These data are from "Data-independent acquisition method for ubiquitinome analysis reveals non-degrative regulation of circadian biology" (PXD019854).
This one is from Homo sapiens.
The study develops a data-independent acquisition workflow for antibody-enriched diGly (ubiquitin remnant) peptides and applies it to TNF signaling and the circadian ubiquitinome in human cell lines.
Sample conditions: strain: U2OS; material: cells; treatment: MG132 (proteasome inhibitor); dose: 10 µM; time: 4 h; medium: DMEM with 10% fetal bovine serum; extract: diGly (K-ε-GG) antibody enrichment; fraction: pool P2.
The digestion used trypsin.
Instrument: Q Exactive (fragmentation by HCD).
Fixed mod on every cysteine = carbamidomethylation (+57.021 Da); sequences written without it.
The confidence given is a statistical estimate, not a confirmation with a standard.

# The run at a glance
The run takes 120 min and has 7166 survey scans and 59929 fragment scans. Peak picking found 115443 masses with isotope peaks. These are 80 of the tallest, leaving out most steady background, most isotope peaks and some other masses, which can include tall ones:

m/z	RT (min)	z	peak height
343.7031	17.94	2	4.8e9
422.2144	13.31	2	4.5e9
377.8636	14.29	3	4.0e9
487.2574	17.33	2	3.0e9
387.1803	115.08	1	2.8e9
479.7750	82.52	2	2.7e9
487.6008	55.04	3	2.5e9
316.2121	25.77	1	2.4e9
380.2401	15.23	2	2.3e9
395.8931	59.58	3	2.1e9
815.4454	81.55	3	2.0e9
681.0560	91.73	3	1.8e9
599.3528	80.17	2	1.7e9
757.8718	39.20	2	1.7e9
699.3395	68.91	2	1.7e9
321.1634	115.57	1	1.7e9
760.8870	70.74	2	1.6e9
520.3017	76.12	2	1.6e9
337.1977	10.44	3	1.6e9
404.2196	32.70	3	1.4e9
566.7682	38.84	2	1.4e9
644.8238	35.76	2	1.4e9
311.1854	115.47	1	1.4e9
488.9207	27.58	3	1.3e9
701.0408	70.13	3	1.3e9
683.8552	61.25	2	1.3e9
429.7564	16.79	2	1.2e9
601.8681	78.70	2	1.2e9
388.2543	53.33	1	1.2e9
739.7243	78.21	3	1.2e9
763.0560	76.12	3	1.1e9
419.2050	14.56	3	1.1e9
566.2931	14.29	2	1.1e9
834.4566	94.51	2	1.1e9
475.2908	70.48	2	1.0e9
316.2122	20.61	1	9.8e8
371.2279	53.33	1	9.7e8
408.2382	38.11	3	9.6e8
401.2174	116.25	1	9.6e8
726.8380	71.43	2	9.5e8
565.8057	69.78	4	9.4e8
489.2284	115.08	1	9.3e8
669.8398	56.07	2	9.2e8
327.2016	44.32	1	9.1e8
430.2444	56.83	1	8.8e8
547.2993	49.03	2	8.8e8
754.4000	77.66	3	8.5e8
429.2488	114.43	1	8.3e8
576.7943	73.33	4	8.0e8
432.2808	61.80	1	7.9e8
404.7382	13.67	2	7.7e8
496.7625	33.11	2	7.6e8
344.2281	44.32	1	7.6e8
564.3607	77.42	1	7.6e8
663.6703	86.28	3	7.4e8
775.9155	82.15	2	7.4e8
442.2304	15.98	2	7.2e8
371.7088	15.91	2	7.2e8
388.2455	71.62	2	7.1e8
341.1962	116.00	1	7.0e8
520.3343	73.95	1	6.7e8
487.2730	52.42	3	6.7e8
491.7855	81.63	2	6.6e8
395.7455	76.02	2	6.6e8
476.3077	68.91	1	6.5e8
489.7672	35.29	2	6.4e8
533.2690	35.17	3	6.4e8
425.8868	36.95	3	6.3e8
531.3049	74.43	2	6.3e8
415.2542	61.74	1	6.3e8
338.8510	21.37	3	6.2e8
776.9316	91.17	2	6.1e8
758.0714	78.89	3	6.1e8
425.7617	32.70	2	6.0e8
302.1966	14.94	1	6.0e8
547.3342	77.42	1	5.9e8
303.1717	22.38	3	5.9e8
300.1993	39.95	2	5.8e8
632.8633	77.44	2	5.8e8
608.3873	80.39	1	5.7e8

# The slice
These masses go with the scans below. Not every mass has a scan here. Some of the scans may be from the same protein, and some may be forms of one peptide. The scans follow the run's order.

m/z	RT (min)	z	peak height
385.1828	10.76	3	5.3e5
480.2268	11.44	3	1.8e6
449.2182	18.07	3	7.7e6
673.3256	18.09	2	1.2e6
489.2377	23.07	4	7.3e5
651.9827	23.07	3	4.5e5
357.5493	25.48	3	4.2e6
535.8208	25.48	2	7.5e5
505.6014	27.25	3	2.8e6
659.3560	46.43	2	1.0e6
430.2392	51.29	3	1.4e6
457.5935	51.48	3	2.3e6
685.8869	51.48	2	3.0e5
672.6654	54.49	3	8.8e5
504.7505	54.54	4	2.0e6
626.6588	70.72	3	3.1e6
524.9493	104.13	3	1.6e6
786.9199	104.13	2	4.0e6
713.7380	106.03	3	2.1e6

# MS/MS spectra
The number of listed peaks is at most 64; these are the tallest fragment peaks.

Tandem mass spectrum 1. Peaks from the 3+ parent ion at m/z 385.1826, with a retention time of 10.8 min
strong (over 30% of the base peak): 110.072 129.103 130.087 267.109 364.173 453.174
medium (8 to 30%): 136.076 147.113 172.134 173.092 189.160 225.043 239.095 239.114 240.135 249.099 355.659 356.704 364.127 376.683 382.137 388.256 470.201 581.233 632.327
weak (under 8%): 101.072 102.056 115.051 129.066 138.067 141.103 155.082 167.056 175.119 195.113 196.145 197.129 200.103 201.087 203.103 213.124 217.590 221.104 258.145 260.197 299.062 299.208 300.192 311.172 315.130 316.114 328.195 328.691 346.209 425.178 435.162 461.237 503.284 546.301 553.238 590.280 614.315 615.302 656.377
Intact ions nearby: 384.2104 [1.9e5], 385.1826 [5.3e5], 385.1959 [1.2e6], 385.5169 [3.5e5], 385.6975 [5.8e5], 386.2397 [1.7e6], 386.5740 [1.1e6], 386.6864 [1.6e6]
Best match: not identified

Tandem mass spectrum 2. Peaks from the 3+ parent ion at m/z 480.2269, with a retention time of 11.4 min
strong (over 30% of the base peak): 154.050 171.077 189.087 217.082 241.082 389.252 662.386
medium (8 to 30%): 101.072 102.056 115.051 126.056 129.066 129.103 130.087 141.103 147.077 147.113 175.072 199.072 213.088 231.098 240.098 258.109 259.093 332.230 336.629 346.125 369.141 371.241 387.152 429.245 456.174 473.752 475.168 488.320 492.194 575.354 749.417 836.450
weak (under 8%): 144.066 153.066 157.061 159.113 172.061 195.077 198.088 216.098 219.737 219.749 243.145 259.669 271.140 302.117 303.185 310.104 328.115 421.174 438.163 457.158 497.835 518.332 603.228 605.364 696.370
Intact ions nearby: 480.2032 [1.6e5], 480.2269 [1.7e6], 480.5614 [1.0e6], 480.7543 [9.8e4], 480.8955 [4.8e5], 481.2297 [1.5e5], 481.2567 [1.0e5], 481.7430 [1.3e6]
Best match: SEEEQSSSSVK(gg)K
How sure: very strong
Other possibilities: nothing close
Peaks accounted for: 189.087 a2 | 217.082 b2 | 389.252 y2 | 662.386 y5 | 241.082 EE-H2O internal | 575.354 y4 | 147.113 y1 | 259.093 EE internal | 488.320 y3 | 101.072 imm Q | 369.141 EEQ-H2O internal | 749.417 y6 | 102.056 imm E | 129.103 y1-H2O | 836.450 y7 | 147.077 SS-CO internal | 346.125 b3 | 475.168 b4 | 240.098 EQ-H2O internal | 199.072 b2-H2O | 175.072 SS internal | 130.087 y1-NH3 | 387.152 EEQ internal | 231.098 EE-CO internal | 429.245 SVK(gg) internal | 258.109 EQ internal | 371.241 y2-H2O | 473.752 y8-H2O²⁺ | 198.088 QS-H2O internal | 603.228 b5 | 328.115 b3-H2O | 216.098 QS internal | 157.061 SS-H2O internal | 457.158 b4-H2O

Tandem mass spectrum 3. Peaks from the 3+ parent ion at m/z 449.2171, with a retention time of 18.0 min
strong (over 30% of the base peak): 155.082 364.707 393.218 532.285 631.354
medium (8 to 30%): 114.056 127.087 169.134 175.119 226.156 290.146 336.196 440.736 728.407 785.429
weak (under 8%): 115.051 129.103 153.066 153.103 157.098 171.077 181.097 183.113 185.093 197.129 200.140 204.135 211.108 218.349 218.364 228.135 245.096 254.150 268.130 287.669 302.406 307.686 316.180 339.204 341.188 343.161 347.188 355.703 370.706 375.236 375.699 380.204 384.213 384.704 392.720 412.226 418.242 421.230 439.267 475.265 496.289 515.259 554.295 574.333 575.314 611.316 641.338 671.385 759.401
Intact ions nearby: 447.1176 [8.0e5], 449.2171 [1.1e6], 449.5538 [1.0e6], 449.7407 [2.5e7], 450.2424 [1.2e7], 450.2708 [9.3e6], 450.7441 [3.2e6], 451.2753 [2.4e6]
Best match: NLDPM(ox)PSEGK(gg)K
How sure: weak
Other possibilities: NLDPM(ox)PSEGKK(gg) (very weak)
The site of the modification is ambiguous.
Fragments explained for the leading candidate: 200.140 a2 | 759.401 y6 | 228.135 b2 | 129.103 y1-H2O | 380.204 y6²⁺ | 211.108 b2-NH3 | 575.314 y4 | 343.161 b3

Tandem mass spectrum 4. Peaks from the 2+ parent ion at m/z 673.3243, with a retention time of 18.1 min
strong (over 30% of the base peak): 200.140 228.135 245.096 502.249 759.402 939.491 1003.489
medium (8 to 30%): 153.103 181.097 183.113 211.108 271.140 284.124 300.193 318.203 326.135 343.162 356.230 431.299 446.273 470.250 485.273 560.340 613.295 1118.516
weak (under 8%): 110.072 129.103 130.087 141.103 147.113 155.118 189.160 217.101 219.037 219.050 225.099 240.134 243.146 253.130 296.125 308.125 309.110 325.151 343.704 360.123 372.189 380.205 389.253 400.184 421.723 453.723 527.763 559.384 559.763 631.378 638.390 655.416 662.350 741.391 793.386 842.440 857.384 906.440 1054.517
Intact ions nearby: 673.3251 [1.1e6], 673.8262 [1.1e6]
Best match: NLDPM(ox)PSEGK(gg)K
How sure: very strong
Other possibilities: nothing close
Peaks accounted for: 759.402 y6 | 228.135 b2 | 245.096 PM(ox) internal | 200.140 a2 | 502.249 y8²⁺ | 1003.489 y8 | 939.491 y8-CH4SO | 211.108 b2-NH3 | 343.162 b3 | 446.273 y3 | 470.250 y8-CH4SO²⁺ | 613.295 PSEGK(gg) internal | 326.135 b3-NH3 | 1118.516 y9 | 147.113 y1 | 129.103 y1-H2O | 360.123 DPM(ox) internal | 453.723 y7²⁺ | 662.350 y5 | 380.205 y6²⁺ | 1054.517 y9-CH4SO | 906.440 y7 | 741.391 y6-H2O | 325.151 b3-H2O | 559.763 y9²⁺ | 842.440 y7-CH4SO | 130.087 y1-NH3 | 217.101 PM(ox)-CO internal | 421.723 y7-CH4SO²⁺ | 527.763 y9-CH4SO²⁺ | 389.253 y2

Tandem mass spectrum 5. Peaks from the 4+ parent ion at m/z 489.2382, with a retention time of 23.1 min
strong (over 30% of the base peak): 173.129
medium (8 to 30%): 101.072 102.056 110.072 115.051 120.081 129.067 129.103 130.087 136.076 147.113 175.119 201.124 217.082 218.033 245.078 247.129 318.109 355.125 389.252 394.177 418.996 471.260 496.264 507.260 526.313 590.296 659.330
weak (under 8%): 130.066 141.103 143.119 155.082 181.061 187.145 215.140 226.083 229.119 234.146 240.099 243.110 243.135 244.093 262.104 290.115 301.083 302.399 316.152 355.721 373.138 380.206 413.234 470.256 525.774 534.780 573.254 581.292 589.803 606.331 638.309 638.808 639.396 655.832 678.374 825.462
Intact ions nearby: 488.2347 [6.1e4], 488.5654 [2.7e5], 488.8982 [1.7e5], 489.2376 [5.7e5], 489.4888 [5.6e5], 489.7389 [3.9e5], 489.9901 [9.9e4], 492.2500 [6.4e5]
Best match: SLDEQANQENDALHK(gg)K
How sure: very strong
Other possibilities: nothing close
Peaks accounted for: 173.129 a2 | 201.124 b2 | 129.103 y1-H2O | 147.113 y1 | 110.072 imm H | 590.296 y9-NH3²⁺ | 101.072 imm Q | 526.313 y3 | 389.252 y2 | 102.056 imm E | 355.125 DEQ-H2O internal | 130.087 y1-NH3 | 373.138 DEQ internal | 589.803 y9-H2O²⁺ | 470.256 y7²⁺ | 355.721 y5²⁺ | 316.152 b3 | 655.832 y10²⁺ | 639.396 y4 | 534.780 y8²⁺ | 413.234 y6²⁺ | 525.774 y8-H2O²⁺ | 825.462 y6 | 573.254 b5

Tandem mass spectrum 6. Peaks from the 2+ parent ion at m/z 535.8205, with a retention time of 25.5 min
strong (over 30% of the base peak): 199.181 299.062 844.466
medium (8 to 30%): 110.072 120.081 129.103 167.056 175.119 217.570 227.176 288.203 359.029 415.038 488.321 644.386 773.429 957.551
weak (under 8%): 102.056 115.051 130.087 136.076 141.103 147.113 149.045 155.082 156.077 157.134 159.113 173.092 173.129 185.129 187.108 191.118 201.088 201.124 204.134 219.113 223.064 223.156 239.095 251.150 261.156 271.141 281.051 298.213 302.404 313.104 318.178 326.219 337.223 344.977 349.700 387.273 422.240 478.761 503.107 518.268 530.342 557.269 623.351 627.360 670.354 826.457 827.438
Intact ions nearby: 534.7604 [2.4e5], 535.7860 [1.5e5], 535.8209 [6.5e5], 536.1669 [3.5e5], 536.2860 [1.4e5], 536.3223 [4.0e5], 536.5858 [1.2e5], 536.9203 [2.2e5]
Best match: IIAENK(gg)IR
How sure: very strong
Other possibilities: nothing close
Peaks accounted for: 844.466 y6 | 199.181 a2 | 227.176 b2 | 175.119 y1 | 644.386 y4 | 773.429 y5 | 288.203 y2 | 957.551 y7 | 827.438 y6-NH3 | 185.129 IA internal | 157.134 IA-CO internal | 173.092 AE-CO internal | 201.088 AE internal | 530.342 y3 | 298.213 b3 | 102.056 imm E | 557.269 AENK(gg) internal | 826.457 y6-H2O | 627.360 y4-NH3

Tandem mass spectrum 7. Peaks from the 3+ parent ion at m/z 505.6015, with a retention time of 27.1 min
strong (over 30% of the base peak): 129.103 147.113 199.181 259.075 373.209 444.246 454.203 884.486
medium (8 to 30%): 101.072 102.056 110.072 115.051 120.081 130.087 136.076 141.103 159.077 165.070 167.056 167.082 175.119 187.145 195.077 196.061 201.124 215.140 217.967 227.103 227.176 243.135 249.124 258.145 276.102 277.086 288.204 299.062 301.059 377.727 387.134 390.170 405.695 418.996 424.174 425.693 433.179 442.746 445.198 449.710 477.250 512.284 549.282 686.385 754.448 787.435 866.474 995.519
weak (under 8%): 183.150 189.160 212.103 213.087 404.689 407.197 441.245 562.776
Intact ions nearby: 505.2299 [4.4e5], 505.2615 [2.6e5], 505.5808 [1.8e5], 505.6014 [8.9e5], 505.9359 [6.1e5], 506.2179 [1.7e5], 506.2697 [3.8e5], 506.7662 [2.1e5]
Best match: LLEM(ox)QPTK(gg)APEK
How sure: very strong
Other possibilities: nothing close
Peaks accounted for: 199.181 a2 | 373.209 y3 | 884.486 y7 | 147.113 y1 | 444.246 y4 | 129.103 y1-H2O | 512.284 PTK(gg)A internal | 227.176 b2 | 101.072 imm Q | 130.087 y1-NH3 | 442.746 y7²⁺ | 686.385 y5 | 866.474 y7-H2O | 102.056 imm E | 390.170 LEM(ox) internal | 787.435 y6 | 995.519 y8-NH3 | 258.145 y2-H2O | 441.245 PTK(gg) internal

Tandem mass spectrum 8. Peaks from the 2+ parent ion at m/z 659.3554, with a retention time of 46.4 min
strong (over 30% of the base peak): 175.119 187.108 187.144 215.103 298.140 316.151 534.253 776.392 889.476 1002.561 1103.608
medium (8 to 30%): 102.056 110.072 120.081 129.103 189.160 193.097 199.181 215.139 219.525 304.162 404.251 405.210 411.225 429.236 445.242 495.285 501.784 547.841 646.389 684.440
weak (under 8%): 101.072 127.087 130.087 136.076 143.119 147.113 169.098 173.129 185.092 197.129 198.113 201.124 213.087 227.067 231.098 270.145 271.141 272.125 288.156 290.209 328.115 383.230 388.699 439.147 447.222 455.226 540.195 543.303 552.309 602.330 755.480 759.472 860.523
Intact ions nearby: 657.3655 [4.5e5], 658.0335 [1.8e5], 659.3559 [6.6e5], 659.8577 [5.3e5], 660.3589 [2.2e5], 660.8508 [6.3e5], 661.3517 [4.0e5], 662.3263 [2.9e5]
Best match: DVTLLK(gg)ETER
How sure: very strong
Other possibilities: nothing close
Peaks accounted for: 187.108 a2 | 889.476 y6 | 776.392 y5 | 215.103 b2 | 316.151 b3 | 298.140 b3-H2O | 187.144 TL-CO internal | 534.253 y4 | 175.119 y1 | 1103.608 y8 | 1002.561 y7 | 411.225 b4-H2O | 215.139 TL internal | 445.242 y6²⁺ | 405.210 y3 | 429.236 b4 | 102.056 imm E | 304.162 y2 | 501.784 y7²⁺ | 552.309 y8²⁺ | 173.129 VT-CO internal | 388.699 y5²⁺ | 231.098 ET internal | 213.087 ET-H2O internal | 201.124 VT internal | 197.129 TL-H2O internal | 543.303 y8-H2O²⁺ | 288.156 a3

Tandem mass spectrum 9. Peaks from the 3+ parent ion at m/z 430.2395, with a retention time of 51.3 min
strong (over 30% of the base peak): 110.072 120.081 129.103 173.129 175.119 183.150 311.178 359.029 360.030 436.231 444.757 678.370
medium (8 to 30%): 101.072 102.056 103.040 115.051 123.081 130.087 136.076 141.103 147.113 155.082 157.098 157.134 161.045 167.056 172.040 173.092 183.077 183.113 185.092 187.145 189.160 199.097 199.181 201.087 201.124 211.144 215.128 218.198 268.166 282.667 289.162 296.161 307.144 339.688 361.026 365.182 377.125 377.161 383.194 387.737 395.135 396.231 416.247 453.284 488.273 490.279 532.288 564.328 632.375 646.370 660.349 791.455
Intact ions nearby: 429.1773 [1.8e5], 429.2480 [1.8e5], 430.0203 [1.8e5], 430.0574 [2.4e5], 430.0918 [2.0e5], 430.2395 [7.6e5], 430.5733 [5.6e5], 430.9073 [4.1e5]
Best match: EALSPIK(gg)FNR
How sure: very strong
Other possibilities: nothing close
Peaks accounted for: 436.231 y3 | 444.757 y6²⁺ | 678.370 y4 | 120.081 imm F | 175.119 y1 | 791.455 y5 | 289.162 y2 | 383.194 b4-H2O | 183.077 b2-H2O | 102.056 a1 | 173.092 a2 | 296.161 b3-H2O | 339.688 y4²⁺ | 453.284 PIK(gg) internal | 201.087 b2 | 488.273 y7²⁺ | 396.231 y5²⁺

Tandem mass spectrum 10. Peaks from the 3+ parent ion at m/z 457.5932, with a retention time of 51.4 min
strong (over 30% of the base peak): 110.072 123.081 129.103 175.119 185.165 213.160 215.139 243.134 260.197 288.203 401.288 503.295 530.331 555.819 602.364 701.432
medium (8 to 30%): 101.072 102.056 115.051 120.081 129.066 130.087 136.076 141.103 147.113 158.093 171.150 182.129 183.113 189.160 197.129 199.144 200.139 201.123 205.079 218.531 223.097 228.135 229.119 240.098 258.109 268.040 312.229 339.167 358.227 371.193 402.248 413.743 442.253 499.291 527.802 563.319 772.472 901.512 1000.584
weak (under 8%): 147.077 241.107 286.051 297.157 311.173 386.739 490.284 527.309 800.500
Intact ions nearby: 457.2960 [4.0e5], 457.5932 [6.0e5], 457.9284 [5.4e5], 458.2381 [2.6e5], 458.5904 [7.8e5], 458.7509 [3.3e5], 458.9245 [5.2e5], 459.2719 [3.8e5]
Best match: LEQVEK(gg)ELLR
How sure: very strong
Other possibilities: nothing close
Peaks accounted for: 215.139 a2 | 175.119 y1 | 530.331 y4 | 401.288 y3 | 288.203 y2 | 243.134 b2 | 555.819 y8-H2O²⁺ | 102.056 imm E | 101.072 imm Q | 371.193 b3 | 901.512 y6 | 772.472 y5 | 1000.584 y7 | 158.093 y1-NH3 | 442.253 y6-H2O²⁺ | 386.739 y5²⁺

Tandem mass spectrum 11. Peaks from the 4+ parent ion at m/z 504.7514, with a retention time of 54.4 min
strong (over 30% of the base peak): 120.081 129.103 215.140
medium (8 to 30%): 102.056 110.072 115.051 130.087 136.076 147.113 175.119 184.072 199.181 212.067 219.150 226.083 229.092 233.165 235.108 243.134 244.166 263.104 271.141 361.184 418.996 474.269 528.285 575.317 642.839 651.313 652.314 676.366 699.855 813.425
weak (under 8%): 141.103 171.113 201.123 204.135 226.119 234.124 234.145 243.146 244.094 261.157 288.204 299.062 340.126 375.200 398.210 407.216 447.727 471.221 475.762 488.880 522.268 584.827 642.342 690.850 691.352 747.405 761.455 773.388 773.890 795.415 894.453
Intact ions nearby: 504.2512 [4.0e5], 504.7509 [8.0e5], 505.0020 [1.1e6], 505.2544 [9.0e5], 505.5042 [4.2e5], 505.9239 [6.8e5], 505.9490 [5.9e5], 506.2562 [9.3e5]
Best match: LENNFDDIK(gg)HTTLGER
How sure: very strong
Other possibilities: nothing close
Peaks accounted for: 120.081 imm F | 215.140 a2 | 110.072 imm H | 813.425 y7 | 235.108 FD-CO internal | 175.119 y1 | 676.366 y6 | 361.184 y3 | 102.056 imm E | 474.269 y4 | 243.134 b2 | 575.317 y5 | 528.285 y8²⁺ | 699.855 y11²⁺ | 263.104 FD internal | 229.092 NN internal | 226.083 EN-H2O internal | 642.839 y10²⁺ iso1 | 642.342 y10²⁺ | 584.827 y9²⁺ | 773.890 y12²⁺ iso1 | 407.216 y7²⁺ | 398.210 y7-H2O²⁺ | 471.221 b4 | 691.352 y11-H2O²⁺ iso1 | 690.850 y11-H2O²⁺ | 244.094 EN internal | 795.415 y7-H2O | 773.388 y12²⁺ | 171.113 LG internal

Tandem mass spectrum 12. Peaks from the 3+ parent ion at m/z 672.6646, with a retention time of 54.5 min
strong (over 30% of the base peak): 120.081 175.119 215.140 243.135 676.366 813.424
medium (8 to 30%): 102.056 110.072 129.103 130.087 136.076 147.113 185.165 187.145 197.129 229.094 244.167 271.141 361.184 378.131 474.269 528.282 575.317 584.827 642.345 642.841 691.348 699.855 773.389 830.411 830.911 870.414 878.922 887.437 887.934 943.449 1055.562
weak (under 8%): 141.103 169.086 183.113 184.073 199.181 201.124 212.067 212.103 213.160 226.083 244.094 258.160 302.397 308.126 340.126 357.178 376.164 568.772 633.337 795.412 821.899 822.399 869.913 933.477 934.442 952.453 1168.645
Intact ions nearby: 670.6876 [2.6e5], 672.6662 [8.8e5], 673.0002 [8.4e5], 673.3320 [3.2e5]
The same neutral mass as scan 11, in a different charge state and at about the same time. The peaks in common include scan 11's y5, y6, y7, y8²⁺, y9²⁺, y10²⁺, y11²⁺ and y12²⁺.
Best match: LENNFDDIK(gg)HTTLGER
How sure: very strong
Other possibilities: nothing close
Peaks accounted for: 215.140 a2 | 243.135 b2 | 813.424 y7 | 676.366 y6 | 175.119 y1 | 120.081 imm F | 110.072 imm H | 575.317 y5 | 773.389 y12²⁺ | 887.934 y14²⁺ iso1 | 361.184 y3 | 229.094 NN internal | 102.056 imm E | 830.911 y13²⁺ iso1 | 878.922 y14-NH3²⁺ | 528.282 y8²⁺ | 642.841 y10²⁺ iso1 | 699.855 y11²⁺ | 887.437 y14²⁺ | 642.345 y10²⁺ | 584.827 y9²⁺ | 1055.562 y8 | 474.269 y4 | 378.131 FDD internal | 830.411 y13²⁺ | 691.348 y11-NH3²⁺ | 357.178 b3 | 795.412 y7-H2O | 822.399 y13-NH3²⁺ iso1 | 633.337 y10-H2O²⁺ | 244.094 EN internal | 821.899 y13-NH3²⁺ | 226.083 EN-H2O internal | 376.164 NNF internal | 1168.645 y9

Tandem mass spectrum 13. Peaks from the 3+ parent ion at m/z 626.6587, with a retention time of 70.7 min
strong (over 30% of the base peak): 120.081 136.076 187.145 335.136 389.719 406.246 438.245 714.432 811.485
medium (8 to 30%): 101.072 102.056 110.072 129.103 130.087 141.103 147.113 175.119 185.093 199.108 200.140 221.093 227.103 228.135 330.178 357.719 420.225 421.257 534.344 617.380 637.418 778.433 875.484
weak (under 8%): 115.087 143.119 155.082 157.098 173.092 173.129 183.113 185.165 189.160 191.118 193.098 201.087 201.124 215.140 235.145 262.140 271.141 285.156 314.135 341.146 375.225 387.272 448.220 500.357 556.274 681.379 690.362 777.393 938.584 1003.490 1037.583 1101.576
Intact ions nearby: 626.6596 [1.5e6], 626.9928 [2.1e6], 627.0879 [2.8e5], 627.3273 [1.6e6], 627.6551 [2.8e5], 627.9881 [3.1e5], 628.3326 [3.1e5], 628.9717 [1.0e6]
Best match: YGNLK(gg)SPEPPM(ox)LFVR
How sure: very strong
Other possibilities: nothing close
Peaks accounted for: 136.076 imm Y | 438.245 y7²⁺ | 406.246 y7-CH4SO²⁺ | 389.719 y6²⁺ | 811.485 y7-CH4SO | 714.432 y6-CH4SO | 335.136 b3 | 120.081 imm F | 875.484 y7 | 175.119 y1 | 778.433 y6 | 357.719 y6-CH4SO²⁺ | 227.103 PE internal | 221.093 b2 | 200.140 NL-CO internal | 420.225 a4 | 534.344 y4 | 185.093 SP internal | 199.108 PE-CO internal | 330.178 K(gg)S internal | 617.380 y5-CH4SO | 421.257 y3 | 102.056 imm E | 228.135 NL internal | 448.220 b4 | 193.098 a2 | 690.362 b5 | 777.393 b6 | 681.379 y5 | 285.156 GNL internal | 1101.576 y9 | 556.274 K(gg)SPE internal | 1037.583 y9-CH4SO | 1003.490 b8 | 314.135 SPE internal | 157.098 SP-CO internal

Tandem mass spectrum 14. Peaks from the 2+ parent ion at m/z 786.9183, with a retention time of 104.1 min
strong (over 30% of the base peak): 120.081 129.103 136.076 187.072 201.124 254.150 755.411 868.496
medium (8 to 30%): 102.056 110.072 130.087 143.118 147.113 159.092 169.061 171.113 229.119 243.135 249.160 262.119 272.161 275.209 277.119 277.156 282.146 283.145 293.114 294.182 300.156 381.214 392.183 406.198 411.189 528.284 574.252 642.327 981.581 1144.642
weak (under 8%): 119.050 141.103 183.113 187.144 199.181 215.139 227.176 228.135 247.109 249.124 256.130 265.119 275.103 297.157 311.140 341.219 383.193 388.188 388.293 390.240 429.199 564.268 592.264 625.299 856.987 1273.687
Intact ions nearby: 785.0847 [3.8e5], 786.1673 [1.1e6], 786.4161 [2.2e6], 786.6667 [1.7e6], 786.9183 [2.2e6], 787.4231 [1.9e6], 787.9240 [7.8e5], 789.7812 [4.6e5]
Best match: EGIEYILLNFSFK
How sure: very strong
Other possibilities: nothing close
Peaks accounted for: 136.076 imm Y | 129.103 y1-H2O | 187.072 b2 | 120.081 imm F | 868.496 y7 | 755.411 y6 | 642.327 y5 | 243.135 IE internal | 411.189 b4-H2O | 981.581 y8 | 282.146 b3-H2O | 381.214 y3 | 300.156 b3 | 147.113 y1 | 102.056 a1 | 1144.642 y9 | 528.284 y4 | 293.114 EY internal | 294.182 y2 | 169.061 b2-H2O | 406.198 IEY internal | 574.252 b5-H2O | 277.156 y2-NH3 | 130.087 y1-NH3 | 262.119 NF internal | 272.161 a3 | 171.113 GI internal | 143.118 GI-CO internal | 227.176 IL internal | 265.119 EY-CO internal | 228.135 LN internal | 1273.687 y10 | 341.219 LLN internal | 429.199 b4 | 199.181 IL-CO internal | 388.188 IEY-H2O internal | 275.103 EY-H2O internal | 625.299 y5-NH3 | 215.139 IE-CO internal | 390.240 YIL internal | 592.264 b5 | 564.268 a5

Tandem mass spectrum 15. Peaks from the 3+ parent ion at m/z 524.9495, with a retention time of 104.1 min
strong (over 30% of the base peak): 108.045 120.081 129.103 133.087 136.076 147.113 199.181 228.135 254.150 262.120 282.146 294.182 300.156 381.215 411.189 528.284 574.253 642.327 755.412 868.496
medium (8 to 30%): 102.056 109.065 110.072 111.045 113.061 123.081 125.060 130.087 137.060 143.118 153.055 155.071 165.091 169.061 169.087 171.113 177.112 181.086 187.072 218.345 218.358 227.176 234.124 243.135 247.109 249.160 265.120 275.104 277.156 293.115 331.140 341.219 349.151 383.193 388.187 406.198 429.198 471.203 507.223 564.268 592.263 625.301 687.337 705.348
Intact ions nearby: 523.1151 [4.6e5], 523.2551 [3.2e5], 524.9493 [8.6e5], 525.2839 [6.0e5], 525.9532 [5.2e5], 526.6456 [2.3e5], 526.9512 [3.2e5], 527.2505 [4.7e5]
The same neutral mass as scan 14, at another charge and at about the same time. Recurring here: that scan's b5, y1, y2, y3, y4, y5, y6 and y7.
Best match: EGIEYILLNFSFK
How sure: very strong
Other possibilities: nothing close
Peaks accounted for: 120.081 imm F | 642.327 y5 | 755.412 y6 | 411.189 b4-H2O | 136.076 imm Y | 294.182 y2 | 381.215 y3 | 868.496 y7 | 282.146 b3-H2O | 528.284 y4 | 129.103 y1-H2O | 147.113 y1 | 199.181 IL-CO internal | 574.253 b5-H2O | 300.156 b3 | 228.135 LN internal | 262.120 NF internal | 293.115 EY internal | 243.135 IE internal | 592.263 b5 | 102.056 a1 | 130.087 y1-NH3 | 187.072 b2 | 564.268 a5 | 331.140 NFS-H2O internal | 625.301 y5-NH3 | 429.198 b4 | 227.176 IL internal | 265.120 EY-CO internal | 406.198 IEY internal | 234.124 NF-CO internal | 275.104 EY-H2O internal | 277.156 y2-NH3 | 705.348 b6 | 171.113 GI internal | 341.219 LLN internal | 143.118 GI-CO internal | 349.151 NFS internal | 169.061 b2-H2O | 388.187 IEY-H2O internal | 687.337 b6-H2O

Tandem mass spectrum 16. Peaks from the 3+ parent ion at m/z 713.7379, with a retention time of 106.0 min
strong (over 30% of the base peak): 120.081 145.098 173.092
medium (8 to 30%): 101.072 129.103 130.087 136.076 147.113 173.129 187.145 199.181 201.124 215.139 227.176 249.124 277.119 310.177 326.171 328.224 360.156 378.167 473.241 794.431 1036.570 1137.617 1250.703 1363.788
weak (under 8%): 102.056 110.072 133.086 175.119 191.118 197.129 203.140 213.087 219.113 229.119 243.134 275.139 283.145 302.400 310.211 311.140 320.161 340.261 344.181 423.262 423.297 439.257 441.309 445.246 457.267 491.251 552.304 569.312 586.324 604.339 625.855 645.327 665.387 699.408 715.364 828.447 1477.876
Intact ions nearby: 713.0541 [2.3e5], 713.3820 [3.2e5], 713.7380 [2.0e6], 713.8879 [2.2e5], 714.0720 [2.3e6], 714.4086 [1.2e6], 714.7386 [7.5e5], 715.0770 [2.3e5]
Best match: TAFETIILLTK(gg)ELELYK
How sure: very strong
Other possibilities: nothing close
Peaks accounted for: 145.098 a2 | 120.081 imm F | 173.092 b2 | 277.119 FE internal | 249.124 FE-CO internal | 215.139 TI internal | 378.167 FET internal | 187.145 TI-CO internal | 147.113 y1 | 1137.617 y8 | 360.156 FET-H2O internal | 310.177 y2 | 227.176 II internal | 136.076 imm Y | 199.181 II-CO internal | 1250.703 y9 | 1363.788 y10 | 328.224 TII internal | 794.431 y6 | 1036.570 y7 | 129.103 y1-H2O | 326.171 ETI-H2O internal | 130.087 y1-NH3 | 586.324 LTK(gg)E internal | 423.262 y3 | 191.118 AF-CO internal | 665.387 y5 | 491.251 FETI internal | 344.181 ETI internal | 552.304 y4 | 320.161 b3 | 457.267 ETII internal | 569.312 y8²⁺ | 219.113 AF internal | 441.309 TIIL internal | 625.855 y9²⁺ | 310.211 TII-H2O internal | 197.129 TI-H2O internal | 645.327 b6-H2O | 340.261 IIL internal | 243.134 EL internal | 102.056 imm E

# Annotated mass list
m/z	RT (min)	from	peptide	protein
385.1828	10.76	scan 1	unknown	-
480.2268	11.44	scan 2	SEEEQSSSSVK(gg)K	HNRNPC
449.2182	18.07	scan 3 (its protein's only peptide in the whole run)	NLDPM(ox)PSEGK(gg)K (site uncertain)	SLC37A4 (rests on one peptide)
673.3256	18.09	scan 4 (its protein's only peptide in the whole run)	NLDPM(ox)PSEGK(gg)K	SLC37A4 (rests on one peptide)
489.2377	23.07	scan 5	SLDEQANQENDALHK(gg)K	GTPBP10
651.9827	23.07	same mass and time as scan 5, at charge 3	SLDEQANQENDALHK(gg)K	GTPBP10
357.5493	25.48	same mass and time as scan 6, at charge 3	IIAENK(gg)IR	DPYD
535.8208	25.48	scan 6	IIAENK(gg)IR	DPYD
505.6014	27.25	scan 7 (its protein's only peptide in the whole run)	LLEM(ox)QPTK(gg)APEK	SNX19 (rests on one peptide)
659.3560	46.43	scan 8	DVTLLK(gg)ETER	MAP4
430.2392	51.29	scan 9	EALSPIK(gg)FNR	DPYD
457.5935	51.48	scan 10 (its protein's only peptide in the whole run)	LEQVEK(gg)ELLR	ATP5PO (rests on one peptide)
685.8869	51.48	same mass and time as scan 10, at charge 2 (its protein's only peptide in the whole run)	LEQVEK(gg)ELLR	ATP5PO (rests on one peptide)
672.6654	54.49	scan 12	LENNFDDIK(gg)HTTLGER	DPYD
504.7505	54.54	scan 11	LENNFDDIK(gg)HTTLGER	DPYD
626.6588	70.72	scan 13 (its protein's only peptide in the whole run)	YGNLK(gg)SPEPPM(ox)LFVR	PIGO (rests on one peptide)
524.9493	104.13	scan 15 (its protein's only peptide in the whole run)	EGIEYILLNFSFK	UBE2Q2 (rests on one peptide)
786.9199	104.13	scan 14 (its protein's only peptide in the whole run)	EGIEYILLNFSFK	UBE2Q2 (rests on one peptide)
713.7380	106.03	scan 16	TAFETIILLTK(gg)ELELYK	GTPBP10

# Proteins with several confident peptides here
- Scans 5 and 16: 2 peptides of GTP-binding protein 10 (GTPBP10, A4D1E9). These scans cover residues 249-265 and 342-357 of its 387 residues.
- Scans 6, 9, 11 and 12: 3 peptides of Dihydropyrimidine dehydrogenase [NADP(+)] (DPYD, Q12882). These scans cover residues 55-70, 449-458 and 889-896 of its 1025 residues.